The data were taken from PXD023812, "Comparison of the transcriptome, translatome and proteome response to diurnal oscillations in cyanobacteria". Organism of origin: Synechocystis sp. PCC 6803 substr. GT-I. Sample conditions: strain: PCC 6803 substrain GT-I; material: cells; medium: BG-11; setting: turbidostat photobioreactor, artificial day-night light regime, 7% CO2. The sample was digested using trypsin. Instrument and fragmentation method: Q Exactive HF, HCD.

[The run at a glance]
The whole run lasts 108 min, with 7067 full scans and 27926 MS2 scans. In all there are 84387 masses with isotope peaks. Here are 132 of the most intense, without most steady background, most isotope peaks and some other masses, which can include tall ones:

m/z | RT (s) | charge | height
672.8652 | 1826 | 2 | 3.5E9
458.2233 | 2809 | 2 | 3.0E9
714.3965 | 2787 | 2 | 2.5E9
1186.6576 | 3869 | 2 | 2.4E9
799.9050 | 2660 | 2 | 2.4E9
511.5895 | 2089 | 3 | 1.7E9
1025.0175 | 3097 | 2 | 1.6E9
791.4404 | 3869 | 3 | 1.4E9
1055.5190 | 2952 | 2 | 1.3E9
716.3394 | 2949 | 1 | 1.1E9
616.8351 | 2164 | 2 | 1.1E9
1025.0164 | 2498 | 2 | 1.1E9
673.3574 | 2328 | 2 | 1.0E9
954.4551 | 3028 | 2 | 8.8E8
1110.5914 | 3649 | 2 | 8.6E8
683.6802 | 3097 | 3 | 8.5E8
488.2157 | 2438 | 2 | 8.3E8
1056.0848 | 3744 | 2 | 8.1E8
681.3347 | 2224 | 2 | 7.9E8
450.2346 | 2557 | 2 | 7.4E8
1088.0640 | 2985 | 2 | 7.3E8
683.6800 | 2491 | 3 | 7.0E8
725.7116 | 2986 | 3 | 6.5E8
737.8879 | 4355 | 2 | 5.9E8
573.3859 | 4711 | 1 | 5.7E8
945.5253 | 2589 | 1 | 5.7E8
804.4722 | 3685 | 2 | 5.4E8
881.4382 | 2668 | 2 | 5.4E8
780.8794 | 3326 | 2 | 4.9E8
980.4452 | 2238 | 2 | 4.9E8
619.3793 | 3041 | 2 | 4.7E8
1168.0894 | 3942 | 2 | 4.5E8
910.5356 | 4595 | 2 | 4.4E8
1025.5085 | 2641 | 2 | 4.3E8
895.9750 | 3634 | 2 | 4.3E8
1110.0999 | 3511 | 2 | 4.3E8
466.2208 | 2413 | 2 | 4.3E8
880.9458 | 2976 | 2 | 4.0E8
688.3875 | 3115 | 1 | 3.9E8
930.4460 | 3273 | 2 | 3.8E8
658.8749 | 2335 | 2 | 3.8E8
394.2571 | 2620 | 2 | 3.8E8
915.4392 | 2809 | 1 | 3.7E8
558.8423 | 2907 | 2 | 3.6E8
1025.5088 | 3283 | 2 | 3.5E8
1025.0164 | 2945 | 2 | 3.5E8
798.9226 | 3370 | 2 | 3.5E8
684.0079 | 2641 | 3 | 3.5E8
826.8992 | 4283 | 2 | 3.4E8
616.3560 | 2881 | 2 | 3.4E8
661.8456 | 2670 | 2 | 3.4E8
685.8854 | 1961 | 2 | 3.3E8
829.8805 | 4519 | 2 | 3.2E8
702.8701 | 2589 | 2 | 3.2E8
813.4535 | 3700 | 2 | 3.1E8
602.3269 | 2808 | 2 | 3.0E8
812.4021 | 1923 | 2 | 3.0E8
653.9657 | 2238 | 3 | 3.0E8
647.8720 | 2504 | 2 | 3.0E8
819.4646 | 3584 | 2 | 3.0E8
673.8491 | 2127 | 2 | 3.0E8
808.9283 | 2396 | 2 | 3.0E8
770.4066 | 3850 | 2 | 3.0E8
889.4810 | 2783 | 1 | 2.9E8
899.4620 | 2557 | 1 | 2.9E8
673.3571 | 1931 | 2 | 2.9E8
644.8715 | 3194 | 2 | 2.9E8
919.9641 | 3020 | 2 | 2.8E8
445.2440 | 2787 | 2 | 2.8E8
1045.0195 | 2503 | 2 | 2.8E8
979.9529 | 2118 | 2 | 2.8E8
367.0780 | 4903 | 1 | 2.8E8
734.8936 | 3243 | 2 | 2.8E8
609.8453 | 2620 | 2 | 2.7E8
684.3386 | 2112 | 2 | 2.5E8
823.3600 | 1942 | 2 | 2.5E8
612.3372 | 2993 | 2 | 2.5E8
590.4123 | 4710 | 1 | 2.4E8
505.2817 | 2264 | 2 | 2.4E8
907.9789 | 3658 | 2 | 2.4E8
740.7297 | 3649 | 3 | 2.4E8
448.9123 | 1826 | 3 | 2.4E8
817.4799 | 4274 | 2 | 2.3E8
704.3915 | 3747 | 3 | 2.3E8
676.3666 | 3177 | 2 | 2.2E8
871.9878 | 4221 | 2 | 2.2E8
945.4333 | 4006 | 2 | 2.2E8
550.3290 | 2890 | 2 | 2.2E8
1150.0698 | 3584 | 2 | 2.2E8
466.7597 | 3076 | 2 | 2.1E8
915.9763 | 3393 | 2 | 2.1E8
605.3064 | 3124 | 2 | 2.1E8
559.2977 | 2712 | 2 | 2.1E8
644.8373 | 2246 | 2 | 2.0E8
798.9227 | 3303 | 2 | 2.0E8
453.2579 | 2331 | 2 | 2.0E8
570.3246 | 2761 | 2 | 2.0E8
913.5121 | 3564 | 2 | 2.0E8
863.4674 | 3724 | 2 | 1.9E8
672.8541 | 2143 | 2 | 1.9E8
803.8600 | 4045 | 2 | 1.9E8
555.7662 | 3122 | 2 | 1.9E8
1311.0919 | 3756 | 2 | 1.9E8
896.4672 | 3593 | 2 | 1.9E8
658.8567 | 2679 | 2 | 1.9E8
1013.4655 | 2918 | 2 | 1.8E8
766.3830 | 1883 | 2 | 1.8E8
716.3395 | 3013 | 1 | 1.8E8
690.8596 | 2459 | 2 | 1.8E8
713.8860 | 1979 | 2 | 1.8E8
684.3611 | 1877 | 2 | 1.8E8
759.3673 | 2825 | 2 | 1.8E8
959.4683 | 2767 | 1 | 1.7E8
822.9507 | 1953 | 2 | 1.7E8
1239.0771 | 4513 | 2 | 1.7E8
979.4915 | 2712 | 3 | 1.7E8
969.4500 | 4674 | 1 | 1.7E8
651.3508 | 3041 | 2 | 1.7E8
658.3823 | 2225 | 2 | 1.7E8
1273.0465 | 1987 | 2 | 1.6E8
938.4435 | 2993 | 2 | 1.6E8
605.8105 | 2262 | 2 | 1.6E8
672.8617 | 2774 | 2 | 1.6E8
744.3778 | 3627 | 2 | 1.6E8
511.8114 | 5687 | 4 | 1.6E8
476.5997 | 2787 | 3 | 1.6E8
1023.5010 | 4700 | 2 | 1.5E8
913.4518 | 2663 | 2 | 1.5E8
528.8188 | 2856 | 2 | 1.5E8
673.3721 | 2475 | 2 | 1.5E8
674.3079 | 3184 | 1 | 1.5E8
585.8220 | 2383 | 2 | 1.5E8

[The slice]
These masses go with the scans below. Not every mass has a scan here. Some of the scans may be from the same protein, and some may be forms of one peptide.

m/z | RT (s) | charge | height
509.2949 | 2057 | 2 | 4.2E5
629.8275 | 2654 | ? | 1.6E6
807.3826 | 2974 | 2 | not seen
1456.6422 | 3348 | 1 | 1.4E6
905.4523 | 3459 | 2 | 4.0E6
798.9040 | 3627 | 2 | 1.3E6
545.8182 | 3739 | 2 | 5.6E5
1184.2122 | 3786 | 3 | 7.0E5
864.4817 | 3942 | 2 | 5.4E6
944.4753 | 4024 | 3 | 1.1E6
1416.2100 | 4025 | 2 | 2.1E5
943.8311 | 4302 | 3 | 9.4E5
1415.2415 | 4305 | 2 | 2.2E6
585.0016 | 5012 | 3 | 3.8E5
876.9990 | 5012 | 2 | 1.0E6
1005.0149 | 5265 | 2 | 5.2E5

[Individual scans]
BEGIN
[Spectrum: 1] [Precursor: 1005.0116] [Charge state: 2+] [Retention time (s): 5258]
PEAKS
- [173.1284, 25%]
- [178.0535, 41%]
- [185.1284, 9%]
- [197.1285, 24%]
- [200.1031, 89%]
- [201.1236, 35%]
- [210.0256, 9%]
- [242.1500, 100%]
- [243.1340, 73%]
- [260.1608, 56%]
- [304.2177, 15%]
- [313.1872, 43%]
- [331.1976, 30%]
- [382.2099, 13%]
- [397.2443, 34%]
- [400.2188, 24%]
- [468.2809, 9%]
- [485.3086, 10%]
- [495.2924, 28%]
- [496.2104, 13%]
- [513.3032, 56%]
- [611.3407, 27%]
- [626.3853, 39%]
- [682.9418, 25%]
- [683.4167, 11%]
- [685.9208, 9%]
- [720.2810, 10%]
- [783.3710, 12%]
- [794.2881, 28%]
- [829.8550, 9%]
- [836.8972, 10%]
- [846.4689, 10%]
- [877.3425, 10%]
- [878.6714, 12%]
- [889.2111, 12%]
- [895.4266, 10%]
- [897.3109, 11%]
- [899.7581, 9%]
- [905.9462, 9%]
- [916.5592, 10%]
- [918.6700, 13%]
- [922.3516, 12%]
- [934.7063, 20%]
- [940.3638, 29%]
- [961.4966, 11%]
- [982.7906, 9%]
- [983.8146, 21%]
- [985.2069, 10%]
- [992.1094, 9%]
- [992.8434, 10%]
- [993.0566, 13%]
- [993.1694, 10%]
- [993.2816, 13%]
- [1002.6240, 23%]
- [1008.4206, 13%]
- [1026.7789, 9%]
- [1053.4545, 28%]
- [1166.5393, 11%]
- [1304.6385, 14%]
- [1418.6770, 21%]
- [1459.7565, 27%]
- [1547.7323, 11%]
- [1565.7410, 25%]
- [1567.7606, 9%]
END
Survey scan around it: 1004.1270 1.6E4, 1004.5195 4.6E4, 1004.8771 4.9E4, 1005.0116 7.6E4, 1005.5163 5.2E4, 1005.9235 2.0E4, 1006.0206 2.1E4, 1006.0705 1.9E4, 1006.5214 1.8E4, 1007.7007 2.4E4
Matches:
1. SLAQLLGYDLDDNFLAQL (prob. 0.99)
Interpreted peaks:
y2-H2O 242.1500
y2-NH3 243.1340
y2 260.1608
b5 513.3032
y3-H2O 313.1872
b6 626.3853
b2 201.1236
y3 331.1976
b5-H2O 495.2924
b14 1565.7410
a2 173.1284
b4 400.2188
b13 1418.6770
b12 1304.6385
b4-H2O 382.2099
b9 961.4966
b14-H2O 1547.7323
b8 846.4689
a5 485.3086

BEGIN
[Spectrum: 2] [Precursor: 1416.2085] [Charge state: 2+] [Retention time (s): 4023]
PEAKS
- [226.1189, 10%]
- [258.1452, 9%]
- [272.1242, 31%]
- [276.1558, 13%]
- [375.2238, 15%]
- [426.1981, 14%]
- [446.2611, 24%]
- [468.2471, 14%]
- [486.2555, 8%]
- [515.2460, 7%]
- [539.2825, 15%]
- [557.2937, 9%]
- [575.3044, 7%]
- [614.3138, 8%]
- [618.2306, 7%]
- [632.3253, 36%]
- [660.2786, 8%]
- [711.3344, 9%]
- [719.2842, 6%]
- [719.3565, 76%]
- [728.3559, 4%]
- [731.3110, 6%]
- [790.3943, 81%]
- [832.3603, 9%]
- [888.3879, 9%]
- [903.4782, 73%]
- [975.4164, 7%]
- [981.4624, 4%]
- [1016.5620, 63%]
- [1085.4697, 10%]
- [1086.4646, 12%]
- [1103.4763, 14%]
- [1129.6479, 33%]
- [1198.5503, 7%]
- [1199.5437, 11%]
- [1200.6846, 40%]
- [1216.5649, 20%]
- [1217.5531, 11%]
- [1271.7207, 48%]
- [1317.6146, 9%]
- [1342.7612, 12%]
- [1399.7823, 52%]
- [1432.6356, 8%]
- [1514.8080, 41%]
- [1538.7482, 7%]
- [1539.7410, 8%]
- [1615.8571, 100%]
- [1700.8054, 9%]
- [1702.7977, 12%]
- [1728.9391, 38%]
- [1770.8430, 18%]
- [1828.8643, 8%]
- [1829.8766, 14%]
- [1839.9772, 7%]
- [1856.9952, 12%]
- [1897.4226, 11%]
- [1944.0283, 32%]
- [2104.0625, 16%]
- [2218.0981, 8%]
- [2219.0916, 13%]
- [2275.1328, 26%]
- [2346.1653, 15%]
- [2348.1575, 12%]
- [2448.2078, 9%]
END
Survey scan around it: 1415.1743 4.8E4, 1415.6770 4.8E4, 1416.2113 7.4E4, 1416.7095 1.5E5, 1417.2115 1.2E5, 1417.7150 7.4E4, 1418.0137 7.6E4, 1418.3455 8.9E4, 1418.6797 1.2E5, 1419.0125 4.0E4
Matches:
1. DGVLTAGNC(cam)SQITDGAAALLLASGEAVEK (prob. 0.99)
Interpreted peaks:
y17 1615.8571
y8 790.3943
y7 719.3565
y9 903.4782
y10 1016.5620
y15 1399.7823
y13 1271.7207
y16 1514.8080
y12 1200.6846
y18 1728.9391
y6 632.3253
y11 1129.6479
y20 1944.0283
b3 272.1242
y23 2275.1328
y4 446.2611
b12 1216.5649
y21 2104.0625
y3 375.2238
y24 2346.1653
b6-H2O 539.2825
b11 1103.4763
b5-H2O 468.2471
y2 276.1558
y22 iso1 2219.0916
y14 1342.7612
b11-H2O iso1 1086.4646
y19 1856.9952
b12-NH3 1199.5437
b11-H2O 1085.4697
y2-H2O 258.1452
b13 1317.6146
b9 888.3879
b6 557.2937
b8-NH3 711.3344
b5 486.2555
b14 1432.6356
b7 614.3138
y22 2218.0981
y5 575.3044
b12-H2O 1198.5503
b10 975.4164
y19-NH3 1839.9772
b8 728.3559

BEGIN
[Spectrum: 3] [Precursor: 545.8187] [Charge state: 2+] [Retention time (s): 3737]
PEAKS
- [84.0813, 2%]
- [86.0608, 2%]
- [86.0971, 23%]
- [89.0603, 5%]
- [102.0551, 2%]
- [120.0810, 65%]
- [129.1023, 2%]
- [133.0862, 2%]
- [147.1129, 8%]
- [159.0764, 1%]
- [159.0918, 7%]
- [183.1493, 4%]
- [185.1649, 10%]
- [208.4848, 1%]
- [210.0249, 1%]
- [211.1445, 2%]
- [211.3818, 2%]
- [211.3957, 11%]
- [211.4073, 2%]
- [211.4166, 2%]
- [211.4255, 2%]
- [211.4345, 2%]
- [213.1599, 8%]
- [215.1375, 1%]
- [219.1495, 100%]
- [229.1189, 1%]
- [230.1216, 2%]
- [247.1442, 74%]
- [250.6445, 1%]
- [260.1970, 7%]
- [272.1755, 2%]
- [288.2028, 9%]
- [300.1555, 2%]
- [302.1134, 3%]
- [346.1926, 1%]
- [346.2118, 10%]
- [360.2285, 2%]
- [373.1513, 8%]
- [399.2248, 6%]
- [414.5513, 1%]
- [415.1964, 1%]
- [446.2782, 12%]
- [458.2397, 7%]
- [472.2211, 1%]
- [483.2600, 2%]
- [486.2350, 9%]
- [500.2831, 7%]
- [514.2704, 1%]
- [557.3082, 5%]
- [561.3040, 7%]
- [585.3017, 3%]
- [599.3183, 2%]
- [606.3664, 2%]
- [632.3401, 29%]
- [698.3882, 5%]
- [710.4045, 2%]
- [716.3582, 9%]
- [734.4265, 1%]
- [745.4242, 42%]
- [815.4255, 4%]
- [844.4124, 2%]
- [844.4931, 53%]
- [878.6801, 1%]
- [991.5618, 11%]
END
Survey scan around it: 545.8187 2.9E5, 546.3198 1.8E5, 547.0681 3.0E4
Matches:
1. VFVLADWLK (prob. 0.99)
Interpreted peaks:
a2 219.1495
b2 247.1442
imm(F) 120.0810
y7 844.4931
y6 745.4242
y5 632.3401
imm(L/I) 86.0971
y3 446.2782
y8 991.5618
int VL-CO 185.1649
b3 346.2118
int LADW 486.2350
int ADW 373.1513
y1 147.1129
int VL 213.1599
y4 561.3040
y2 260.1970
imm(W) 159.0918
int VLAD 399.2248
int DW 302.1134
int LAD 300.1555
imm(K-NH3) 84.0813
y1-H2O 129.1023
int FVL 360.2285
int DWL 415.1964

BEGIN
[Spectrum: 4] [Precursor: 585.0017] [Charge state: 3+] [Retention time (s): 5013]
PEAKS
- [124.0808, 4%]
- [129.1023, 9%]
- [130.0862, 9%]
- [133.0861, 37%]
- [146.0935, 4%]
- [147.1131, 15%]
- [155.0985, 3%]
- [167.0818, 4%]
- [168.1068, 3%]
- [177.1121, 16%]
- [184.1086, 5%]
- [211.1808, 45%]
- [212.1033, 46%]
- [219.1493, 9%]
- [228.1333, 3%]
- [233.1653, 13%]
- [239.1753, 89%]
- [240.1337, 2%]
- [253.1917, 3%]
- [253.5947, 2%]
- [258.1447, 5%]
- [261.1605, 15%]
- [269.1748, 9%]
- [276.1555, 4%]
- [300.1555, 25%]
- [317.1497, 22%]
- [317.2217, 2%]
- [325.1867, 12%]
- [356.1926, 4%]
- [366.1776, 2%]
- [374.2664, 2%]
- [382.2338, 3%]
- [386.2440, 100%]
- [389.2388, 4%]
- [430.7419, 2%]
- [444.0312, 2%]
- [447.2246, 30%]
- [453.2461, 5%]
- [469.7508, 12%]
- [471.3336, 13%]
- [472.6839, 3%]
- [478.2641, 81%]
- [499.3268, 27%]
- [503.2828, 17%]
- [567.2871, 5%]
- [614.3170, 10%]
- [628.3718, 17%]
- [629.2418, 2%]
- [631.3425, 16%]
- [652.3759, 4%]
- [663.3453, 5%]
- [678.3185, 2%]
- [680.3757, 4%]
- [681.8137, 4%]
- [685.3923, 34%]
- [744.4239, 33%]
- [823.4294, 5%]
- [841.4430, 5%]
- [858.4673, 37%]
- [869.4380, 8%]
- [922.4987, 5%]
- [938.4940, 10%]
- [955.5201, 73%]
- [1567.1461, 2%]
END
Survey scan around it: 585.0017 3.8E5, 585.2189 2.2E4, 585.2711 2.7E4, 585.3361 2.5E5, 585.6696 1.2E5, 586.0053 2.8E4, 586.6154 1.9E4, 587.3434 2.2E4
Matches:
1. (+26)-VLFLEGLPNLQNLEK (prob. 0.90)
Interpreted peaks:
b3 386.2440
b2 239.1753
y8(2+) 478.2641
y8 955.5201
int PN 212.1033
a2 211.1808
y7 858.4673
b6 685.3923
y6 744.4239
int FLEG 447.2246
b4 499.3268
int LEG 300.1555
y4 503.2828
b5 628.3718
y5 631.3425
int LF 261.1605
y1 147.1131
int LF-CO 233.1653
a4 471.3336
int LPN 325.1867
y8-NH3(2+) 469.7508
y8-NH3 938.4940
y5-NH3 614.3170
y1-NH3 130.0862
y1-H2O 129.1023
y7-NH3 841.4430
int PNLQN 567.2871
y2-H2O 258.1447
int PNLQ 453.2461
int PN-CO 184.1086
y2 276.1555
int NLQ 356.1926
y3 389.2388
int PNLQNL 680.3757
int NL 228.1333

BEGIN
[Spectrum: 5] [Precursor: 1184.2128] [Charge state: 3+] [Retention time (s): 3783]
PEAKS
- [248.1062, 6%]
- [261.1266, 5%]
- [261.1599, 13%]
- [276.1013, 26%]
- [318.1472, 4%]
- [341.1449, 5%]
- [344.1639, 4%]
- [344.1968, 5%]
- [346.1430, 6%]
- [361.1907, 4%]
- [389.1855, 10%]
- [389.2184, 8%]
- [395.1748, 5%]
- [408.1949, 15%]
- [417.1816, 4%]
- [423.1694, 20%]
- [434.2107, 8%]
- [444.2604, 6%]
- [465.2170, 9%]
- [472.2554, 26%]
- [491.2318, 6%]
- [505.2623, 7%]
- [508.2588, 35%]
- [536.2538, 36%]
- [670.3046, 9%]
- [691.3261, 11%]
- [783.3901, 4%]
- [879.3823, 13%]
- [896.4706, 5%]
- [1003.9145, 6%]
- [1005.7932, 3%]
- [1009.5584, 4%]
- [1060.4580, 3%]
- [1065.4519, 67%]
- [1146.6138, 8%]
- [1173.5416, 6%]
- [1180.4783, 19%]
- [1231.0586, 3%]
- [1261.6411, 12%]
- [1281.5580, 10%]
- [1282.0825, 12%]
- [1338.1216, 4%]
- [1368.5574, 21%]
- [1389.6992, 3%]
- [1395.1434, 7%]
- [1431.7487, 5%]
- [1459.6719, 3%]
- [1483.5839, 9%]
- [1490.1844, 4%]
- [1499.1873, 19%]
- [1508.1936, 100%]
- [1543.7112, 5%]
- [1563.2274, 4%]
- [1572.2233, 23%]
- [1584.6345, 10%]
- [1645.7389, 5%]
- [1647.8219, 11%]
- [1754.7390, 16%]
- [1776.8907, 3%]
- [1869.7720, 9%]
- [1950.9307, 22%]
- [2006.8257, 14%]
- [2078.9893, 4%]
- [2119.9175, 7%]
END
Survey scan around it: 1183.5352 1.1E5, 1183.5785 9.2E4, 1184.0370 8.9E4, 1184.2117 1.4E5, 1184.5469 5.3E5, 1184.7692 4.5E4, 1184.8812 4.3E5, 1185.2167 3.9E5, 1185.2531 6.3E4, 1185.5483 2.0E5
Matches:
1. FLM(ox)GAPENLTDLLLHDGLTDSTN(deam)GEGMGEQTEK (prob. 0.99)
Interpreted peaks:
y28(2+) 1508.1936
y10 1065.4519
b5 536.2538
a5 508.2588
int M(ox)GA 276.1013
b5-CH4SO 472.2554
y30(2+) 1572.2233
y13 1368.5574
y11 1180.4783
y28-H2O(2+) 1499.1873
y17 1754.7390
b3 408.1949
y19 2006.8257
y8 879.3823
b2 261.1599
y6 691.3261
int LM(ox)GA 389.1855
y15 1584.6345
b4 465.2170
y14 1483.5839
y18 1869.7720
int PENLTD 670.3046
y26(2+) 1395.1434
y20 2119.9175
y4 505.2623
y22(2+) 1173.5416
y19(2+) 1003.9145
b3-CH4SO 344.1968
int PEN 341.1449
y29(2+) 1543.7112
y31(2+) 1645.7389
int LM(ox) 261.1266
y30-H2O(2+) 1563.2274
int LM(ox)G 318.1472
y25(2+) 1338.1216
y23(2+) 1231.0586
y20(2+) 1060.4580
y27(2+) 1459.6719

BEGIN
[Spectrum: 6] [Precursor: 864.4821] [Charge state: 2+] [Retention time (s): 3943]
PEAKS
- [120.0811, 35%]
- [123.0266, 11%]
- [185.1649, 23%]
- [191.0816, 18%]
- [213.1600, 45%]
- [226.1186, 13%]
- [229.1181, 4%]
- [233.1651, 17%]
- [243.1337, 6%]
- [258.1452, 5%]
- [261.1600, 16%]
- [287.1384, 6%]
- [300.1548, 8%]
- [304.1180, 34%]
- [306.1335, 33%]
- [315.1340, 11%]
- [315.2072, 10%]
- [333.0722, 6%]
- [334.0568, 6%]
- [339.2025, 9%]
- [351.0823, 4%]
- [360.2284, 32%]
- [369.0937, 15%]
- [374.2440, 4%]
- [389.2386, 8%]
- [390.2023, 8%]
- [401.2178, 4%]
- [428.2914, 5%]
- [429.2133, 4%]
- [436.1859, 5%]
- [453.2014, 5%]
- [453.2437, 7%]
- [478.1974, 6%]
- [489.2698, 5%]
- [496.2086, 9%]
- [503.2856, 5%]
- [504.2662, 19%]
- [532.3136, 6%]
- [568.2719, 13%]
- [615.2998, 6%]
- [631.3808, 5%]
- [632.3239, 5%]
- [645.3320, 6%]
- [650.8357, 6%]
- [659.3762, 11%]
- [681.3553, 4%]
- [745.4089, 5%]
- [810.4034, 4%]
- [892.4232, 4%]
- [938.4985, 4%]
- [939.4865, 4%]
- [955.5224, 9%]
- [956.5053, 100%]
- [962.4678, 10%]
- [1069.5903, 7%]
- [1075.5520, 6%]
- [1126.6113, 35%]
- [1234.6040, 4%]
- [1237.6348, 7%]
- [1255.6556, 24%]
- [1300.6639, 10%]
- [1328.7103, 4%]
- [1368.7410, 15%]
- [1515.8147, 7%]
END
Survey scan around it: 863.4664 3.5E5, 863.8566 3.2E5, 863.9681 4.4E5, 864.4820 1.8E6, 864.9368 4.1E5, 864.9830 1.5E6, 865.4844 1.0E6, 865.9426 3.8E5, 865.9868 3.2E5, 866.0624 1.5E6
Matches:
1. VLFLEGLPNLQN(deam)LEK (prob. 0.98)
Interpreted peaks:
y8 956.5053
b2 213.1600
imm(F) 120.0811
y10 1126.6113
b3 360.2284
y11 1255.6556
a2 185.1649
y4 504.2662
int LF-CO 233.1651
int LF 261.1600
y12 1368.7410
int PNLQN(deam) 568.2719
b6 659.3762
int LEG 300.1548
int FLE 390.2023
y3 389.2386
y11-H2O 1237.6348
y13 1515.8147
int PNLQ 453.2437
y9 1069.5903
int LE 243.1337
y5-NH3 615.2998
int LFLE 503.2856
y5 632.3239
y6 745.4089
a6 631.3808
y2-H2O 258.1452
int LFL 374.2440
int PNLQN(deam)L 681.3553
y8-H2O 938.4985
int N(deam)L 229.1181
y8-NH3 939.4865

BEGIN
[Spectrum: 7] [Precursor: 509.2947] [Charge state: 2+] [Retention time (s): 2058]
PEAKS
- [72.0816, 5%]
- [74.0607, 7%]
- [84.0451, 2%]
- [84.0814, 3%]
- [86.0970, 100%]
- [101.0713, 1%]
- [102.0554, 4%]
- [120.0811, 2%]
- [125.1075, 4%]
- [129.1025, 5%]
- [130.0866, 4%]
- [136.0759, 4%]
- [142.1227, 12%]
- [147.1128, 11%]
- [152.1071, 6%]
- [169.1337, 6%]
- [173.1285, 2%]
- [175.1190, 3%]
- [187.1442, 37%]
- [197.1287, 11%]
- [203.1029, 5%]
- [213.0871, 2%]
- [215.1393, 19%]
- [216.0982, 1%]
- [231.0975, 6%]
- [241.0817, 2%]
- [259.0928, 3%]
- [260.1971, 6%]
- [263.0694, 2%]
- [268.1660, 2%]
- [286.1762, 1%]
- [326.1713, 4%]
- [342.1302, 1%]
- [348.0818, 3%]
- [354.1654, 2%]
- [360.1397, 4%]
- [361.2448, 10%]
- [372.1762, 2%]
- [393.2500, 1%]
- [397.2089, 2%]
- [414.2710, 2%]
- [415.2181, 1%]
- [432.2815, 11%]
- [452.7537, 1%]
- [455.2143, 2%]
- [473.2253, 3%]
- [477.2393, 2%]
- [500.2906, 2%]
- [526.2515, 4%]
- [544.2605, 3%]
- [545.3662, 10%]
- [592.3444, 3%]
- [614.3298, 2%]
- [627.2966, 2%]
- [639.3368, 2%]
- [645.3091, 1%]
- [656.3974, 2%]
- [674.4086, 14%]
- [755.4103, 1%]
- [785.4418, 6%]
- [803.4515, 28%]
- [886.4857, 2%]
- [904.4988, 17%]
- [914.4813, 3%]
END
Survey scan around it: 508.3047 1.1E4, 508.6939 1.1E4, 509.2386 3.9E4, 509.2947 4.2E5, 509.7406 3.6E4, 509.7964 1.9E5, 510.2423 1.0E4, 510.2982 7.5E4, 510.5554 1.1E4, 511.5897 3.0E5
Matches:
1. LTEEIATLK (prob. 0.99)
Interpreted peaks:
imm(L/I) 86.0970
a2 187.1442
y7 803.4515
b2 215.1393
y8 904.4988
y6 674.4086
b2-H2O 197.1287
y4 432.2815
y1 147.1128
y3 361.2448
y5 545.3662
imm(T) 74.0607
y7-H2O 785.4418
int TE 231.0975
y2 260.1971
int TE-CO 203.1029
y1-H2O 129.1025
b3-H2O 326.1713
int TEE 360.1397
imm(E) 102.0554
y1-NH3 130.0866
int EE 259.0928
imm(K-NH3) 84.0814
b4 473.2253
int EE-H2O 241.0817
int TE-H2O 213.0871
imm(E-H2O) 84.0451
y6-H2O 656.3974
int EEI-H2O 354.1654
y8-H2O 886.4857
int IAT-H2O 268.1660
b4-H2O 455.2143
int EEI 372.1762
y4-H2O 414.2710
b6-H2O 639.3368
p-H2O(2+) 500.2906
int IAT 286.1762
y8(2+) 452.7537
int TEE-H2O 342.1302
int EIAT 415.2181

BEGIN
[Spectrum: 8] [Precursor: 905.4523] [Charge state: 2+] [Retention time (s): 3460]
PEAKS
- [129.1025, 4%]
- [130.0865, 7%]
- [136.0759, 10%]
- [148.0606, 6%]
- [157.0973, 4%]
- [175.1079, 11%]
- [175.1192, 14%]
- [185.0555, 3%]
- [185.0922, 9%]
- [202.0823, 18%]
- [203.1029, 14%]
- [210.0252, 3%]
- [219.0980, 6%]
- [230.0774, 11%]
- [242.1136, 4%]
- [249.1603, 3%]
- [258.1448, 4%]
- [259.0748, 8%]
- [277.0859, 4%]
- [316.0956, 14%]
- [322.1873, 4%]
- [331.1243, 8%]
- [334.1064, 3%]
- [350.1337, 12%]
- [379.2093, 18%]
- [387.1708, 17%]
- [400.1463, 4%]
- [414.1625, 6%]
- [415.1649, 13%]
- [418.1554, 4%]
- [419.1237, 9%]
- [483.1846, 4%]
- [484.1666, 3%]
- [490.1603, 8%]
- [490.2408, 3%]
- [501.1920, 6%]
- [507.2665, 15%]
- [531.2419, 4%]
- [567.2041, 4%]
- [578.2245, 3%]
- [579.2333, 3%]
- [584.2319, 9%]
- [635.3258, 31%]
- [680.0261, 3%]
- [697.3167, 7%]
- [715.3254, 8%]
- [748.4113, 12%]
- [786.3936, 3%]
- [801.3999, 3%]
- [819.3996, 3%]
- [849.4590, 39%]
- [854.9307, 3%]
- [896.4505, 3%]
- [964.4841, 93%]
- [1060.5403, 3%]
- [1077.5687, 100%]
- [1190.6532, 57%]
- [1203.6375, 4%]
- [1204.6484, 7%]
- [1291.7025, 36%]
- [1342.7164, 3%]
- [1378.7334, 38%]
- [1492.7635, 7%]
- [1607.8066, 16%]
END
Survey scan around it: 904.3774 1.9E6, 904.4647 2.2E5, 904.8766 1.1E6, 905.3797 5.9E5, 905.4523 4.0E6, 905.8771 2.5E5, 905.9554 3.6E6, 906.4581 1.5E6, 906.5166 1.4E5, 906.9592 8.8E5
Matches:
1. TTN(deam)NSTLLDTIQQGFR (prob. 0.95)
2. TTNN(deam)STLLDTIQQGFR (prob. 0.05)
Too few site-determining ions to place the modification firmly.
Interpreted peaks, assuming the first:
y9 1077.5687
y8 964.4841
y10 1190.6532
y7 849.4590
y12 1378.7334
y11 1291.7025
y5 635.3258
y3 379.2093
int NS 202.0823
y14 1607.8066
y4 507.2665
y1 175.1192
b2 203.1029
y6 748.4113
a2 175.1079
int N(deam)N 230.0774
b2-H2O 185.0922
b7-H2O 715.3254
int TN(deam)N 331.1243
y13 1492.7635
b5-H2O 501.1920
b4-H2O 414.1625
int TN(deam)NS 418.1554
y2 322.1873
p-H2O(2+) 896.4505
y9-NH3 1060.5403
y4-NH3 490.2408
y15(2+) 854.9307

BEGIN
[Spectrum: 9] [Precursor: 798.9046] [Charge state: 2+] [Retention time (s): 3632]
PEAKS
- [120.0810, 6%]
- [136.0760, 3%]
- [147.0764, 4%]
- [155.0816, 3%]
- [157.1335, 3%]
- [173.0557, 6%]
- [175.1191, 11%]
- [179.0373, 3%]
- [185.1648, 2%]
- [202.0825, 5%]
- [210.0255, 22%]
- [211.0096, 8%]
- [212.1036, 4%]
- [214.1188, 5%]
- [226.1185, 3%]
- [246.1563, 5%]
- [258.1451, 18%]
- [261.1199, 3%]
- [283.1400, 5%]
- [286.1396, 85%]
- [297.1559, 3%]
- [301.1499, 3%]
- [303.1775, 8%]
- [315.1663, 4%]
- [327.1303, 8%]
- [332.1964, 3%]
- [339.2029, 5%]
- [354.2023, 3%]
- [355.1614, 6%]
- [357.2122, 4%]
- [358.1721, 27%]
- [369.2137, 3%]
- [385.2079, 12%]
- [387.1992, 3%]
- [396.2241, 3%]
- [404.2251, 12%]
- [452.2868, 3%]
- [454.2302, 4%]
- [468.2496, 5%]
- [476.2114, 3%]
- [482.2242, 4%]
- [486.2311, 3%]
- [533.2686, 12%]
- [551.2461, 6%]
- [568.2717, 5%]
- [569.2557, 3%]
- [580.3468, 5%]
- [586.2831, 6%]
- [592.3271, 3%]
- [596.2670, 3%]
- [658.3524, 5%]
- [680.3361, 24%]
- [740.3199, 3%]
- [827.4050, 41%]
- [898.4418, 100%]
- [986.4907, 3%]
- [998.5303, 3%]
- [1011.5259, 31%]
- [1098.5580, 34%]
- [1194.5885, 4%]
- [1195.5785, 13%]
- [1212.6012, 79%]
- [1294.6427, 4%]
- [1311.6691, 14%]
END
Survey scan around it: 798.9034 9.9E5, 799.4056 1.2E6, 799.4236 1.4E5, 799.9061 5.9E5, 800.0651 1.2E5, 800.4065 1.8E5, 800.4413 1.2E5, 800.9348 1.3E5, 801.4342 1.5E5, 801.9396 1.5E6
Matches:
1. DGLVNSIAFFETQR (prob. 0.99)
Interpreted peaks:
y7 898.4418
b3 286.1396
y10 1212.6012
y6 827.4050
y9 1098.5580
y8 1011.5259
y5 680.3361
a3 258.1451
y11 1311.6691
y10-NH3 1195.5785
y4 533.2686
y3 404.2251
b4 385.2079
y1 175.1191
y2 303.1775
imm(F) 120.0810
b2 173.0557
b6 586.2831
int VN 214.1188
b6-H2O 568.2717
int NS 202.0825
int VNS-H2O 283.1400
y10-H2O 1194.5885
b12 1294.6427
b5-NH3 482.2242
a4 357.2122
int NSI 315.1663
int VNS 301.1499
b6-NH3 569.2557
int IAF 332.1964
int NSI-H2O 297.1559
y3-NH3 387.1992

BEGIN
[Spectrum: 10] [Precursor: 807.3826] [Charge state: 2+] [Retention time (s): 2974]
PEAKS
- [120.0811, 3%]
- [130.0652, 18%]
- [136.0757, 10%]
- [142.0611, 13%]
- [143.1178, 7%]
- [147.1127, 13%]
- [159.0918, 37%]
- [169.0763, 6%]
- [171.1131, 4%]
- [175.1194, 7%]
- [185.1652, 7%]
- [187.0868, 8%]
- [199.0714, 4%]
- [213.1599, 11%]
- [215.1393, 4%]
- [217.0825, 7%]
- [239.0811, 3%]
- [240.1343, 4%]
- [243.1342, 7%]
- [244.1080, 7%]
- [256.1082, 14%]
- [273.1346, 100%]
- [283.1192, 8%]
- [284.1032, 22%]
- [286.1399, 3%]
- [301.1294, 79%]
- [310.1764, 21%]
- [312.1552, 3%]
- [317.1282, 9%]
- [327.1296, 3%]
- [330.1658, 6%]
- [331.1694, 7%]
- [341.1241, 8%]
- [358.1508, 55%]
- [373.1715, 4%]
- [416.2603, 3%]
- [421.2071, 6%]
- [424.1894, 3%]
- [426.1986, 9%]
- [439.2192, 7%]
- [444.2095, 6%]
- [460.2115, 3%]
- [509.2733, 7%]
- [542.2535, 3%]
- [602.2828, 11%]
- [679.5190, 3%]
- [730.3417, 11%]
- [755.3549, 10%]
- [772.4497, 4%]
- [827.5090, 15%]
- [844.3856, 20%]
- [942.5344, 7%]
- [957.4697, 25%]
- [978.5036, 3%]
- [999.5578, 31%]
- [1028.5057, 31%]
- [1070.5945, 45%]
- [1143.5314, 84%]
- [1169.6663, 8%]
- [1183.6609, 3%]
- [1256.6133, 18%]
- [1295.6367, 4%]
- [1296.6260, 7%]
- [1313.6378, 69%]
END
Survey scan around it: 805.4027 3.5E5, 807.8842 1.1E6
Matches:
1. NWGLN(deam)ALNQYEYK (prob. 0.99)
Interpreted peaks:
a2 273.1346
y9 1143.5314
b2 301.1294
y11 1313.6378
b3 358.1508
imm(W) 159.0918
y8 1028.5057
y7 957.4697
b2-NH3 284.1032
y2 310.1764
y6 844.3856
y10 1256.6133
y1 147.1127
y4 602.2828
y5 730.3417
imm(Y) 136.0757
b3-NH3 341.1241
b2-H2O 283.1192
int WG 244.1080
int GL-CO 143.1178
y3 439.2192
y3-H2O 421.2071
int GL 171.1131
y11-H2O 1295.6367
int GLN(deam) 286.1399

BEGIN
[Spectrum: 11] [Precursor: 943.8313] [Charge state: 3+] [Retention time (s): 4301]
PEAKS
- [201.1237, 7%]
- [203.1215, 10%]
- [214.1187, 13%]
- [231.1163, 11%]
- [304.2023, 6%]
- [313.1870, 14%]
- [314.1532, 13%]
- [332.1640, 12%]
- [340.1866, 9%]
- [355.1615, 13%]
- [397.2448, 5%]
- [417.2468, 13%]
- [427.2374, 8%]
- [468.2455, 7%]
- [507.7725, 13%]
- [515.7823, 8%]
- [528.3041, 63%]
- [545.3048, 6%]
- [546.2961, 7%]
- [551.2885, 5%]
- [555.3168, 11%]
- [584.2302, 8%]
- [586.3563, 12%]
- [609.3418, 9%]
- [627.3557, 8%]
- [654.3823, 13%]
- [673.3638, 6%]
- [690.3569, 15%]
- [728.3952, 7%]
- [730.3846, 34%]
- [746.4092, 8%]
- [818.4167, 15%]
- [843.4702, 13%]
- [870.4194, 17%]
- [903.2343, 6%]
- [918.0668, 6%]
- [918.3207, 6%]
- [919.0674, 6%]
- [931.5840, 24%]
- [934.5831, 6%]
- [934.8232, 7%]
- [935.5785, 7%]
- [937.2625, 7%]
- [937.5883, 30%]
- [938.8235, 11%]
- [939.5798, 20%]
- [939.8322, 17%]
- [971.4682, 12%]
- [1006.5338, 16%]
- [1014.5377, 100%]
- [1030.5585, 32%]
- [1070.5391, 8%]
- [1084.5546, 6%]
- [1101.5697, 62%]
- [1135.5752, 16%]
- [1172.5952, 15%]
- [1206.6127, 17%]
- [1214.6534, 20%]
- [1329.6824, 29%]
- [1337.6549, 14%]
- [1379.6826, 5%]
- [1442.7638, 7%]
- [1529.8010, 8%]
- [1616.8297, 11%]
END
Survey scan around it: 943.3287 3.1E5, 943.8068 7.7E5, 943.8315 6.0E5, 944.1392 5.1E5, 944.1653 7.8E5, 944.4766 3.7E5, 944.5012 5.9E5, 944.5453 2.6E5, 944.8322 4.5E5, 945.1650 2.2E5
Matches:
1. MVTITVTPEQLSSLDLSPVQSWLER (prob. 0.99)
Interpreted peaks:
y8 1014.5377
y9 1101.5697
y11 1329.6824
y10 1214.6534
y5 690.3569
y6 818.4167
b8 843.4702
int PEQ 355.1615
b3-H2O 314.1532
y8(2+) 507.7725
y3 417.2468
b3 332.1640
y14 1616.8297
b2 231.1163
a2 203.1215
b4-H2O 427.2374
b6-H2O 627.3557
y13 1529.8010
b7 746.4092
b5 546.2961
int PEQL 468.2455
y12 1442.7638
b7-H2O 728.3952
int VT 201.1237
y9(2+) 551.2885
int LSPV 397.2448
Likely interfering peptide: VNVIEVPNADADAALMAEYIGQQLER, charge 3, m/z 943.81; its peaks: b2 214.1187, b3 313.1870, y4 545.3048, b5 555.3168, b6 654.3823, y5 673.3638, y6 730.3846, y8 1006.5338, y9 1135.5752, y10 1206.6127, y11 1337.6549, b14 1379.6826

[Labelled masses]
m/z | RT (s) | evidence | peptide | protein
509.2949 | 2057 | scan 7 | LTEEIATLK | sll0982
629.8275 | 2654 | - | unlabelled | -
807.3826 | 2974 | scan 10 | NWGLN(deam)ALNQYEYK | bfrB
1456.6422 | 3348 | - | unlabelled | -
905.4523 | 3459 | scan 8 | TTN(deam)NSTLLDTIQQGFR (site uncertain) | sll0982
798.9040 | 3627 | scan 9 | DGLVNSIAFFETQR | bfrB
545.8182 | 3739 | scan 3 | VFVLADWLK | Slr1097 protein (P72741)
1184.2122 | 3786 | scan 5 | FLM(ox)GAPENLTDLLLHDGLTDSTN(deam)GEGMGEQTEK | phaA
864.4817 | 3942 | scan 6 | VLFLEGLPNLQN(deam)LEK | bfrB
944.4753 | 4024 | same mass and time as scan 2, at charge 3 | DGVLTAGNC(cam)SQITDGAAALLLASGEAVEK | phaA
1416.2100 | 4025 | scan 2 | DGVLTAGNC(cam)SQITDGAAALLLASGEAVEK | phaA
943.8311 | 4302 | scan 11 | MVTITVTPEQLSSLDLSPVQSWLER | Slr1097 protein (P72741)
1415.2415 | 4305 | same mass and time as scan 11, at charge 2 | MVTITVTPEQLSSLDLSPVQSWLER | Slr1097 protein (P72741)
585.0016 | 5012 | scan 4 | (+26)-VLFLEGLPNLQNLEK | bfrB
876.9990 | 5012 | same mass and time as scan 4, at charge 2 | (+26)-VLFLEGLPNLQNLEK | bfrB
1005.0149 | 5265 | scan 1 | SLAQLLGYDLDDNFLAQL | Slr1097 protein (P72741)

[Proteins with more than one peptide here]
- Scans 1, 3 and 11: 3 peptides of Slr1097 protein (slr1097, P72741). These scans cover residues 1-25, 126-134 and 146-163 of its 163 residues.
- Scans 2 and 5: 2 peptides of Acetyl-CoA acetyltransferase (phaA, P73825). These scans cover residues 135-167 and 242-270 of its 396 residues.
- Scans 4, 6, 9 and 10: 3 peptides of Bacterioferritin BfrB (bfrB, P73287). These scans cover residues 34-46, 62-76 and 99-112 of its 157 residues.
- Scans 7 and 8: 2 peptides of Uncharacterized thylakoid-associated protein sll0982 (sll0982, P73152). These scans cover residues 2-17 and 108-116 of its 128 residues.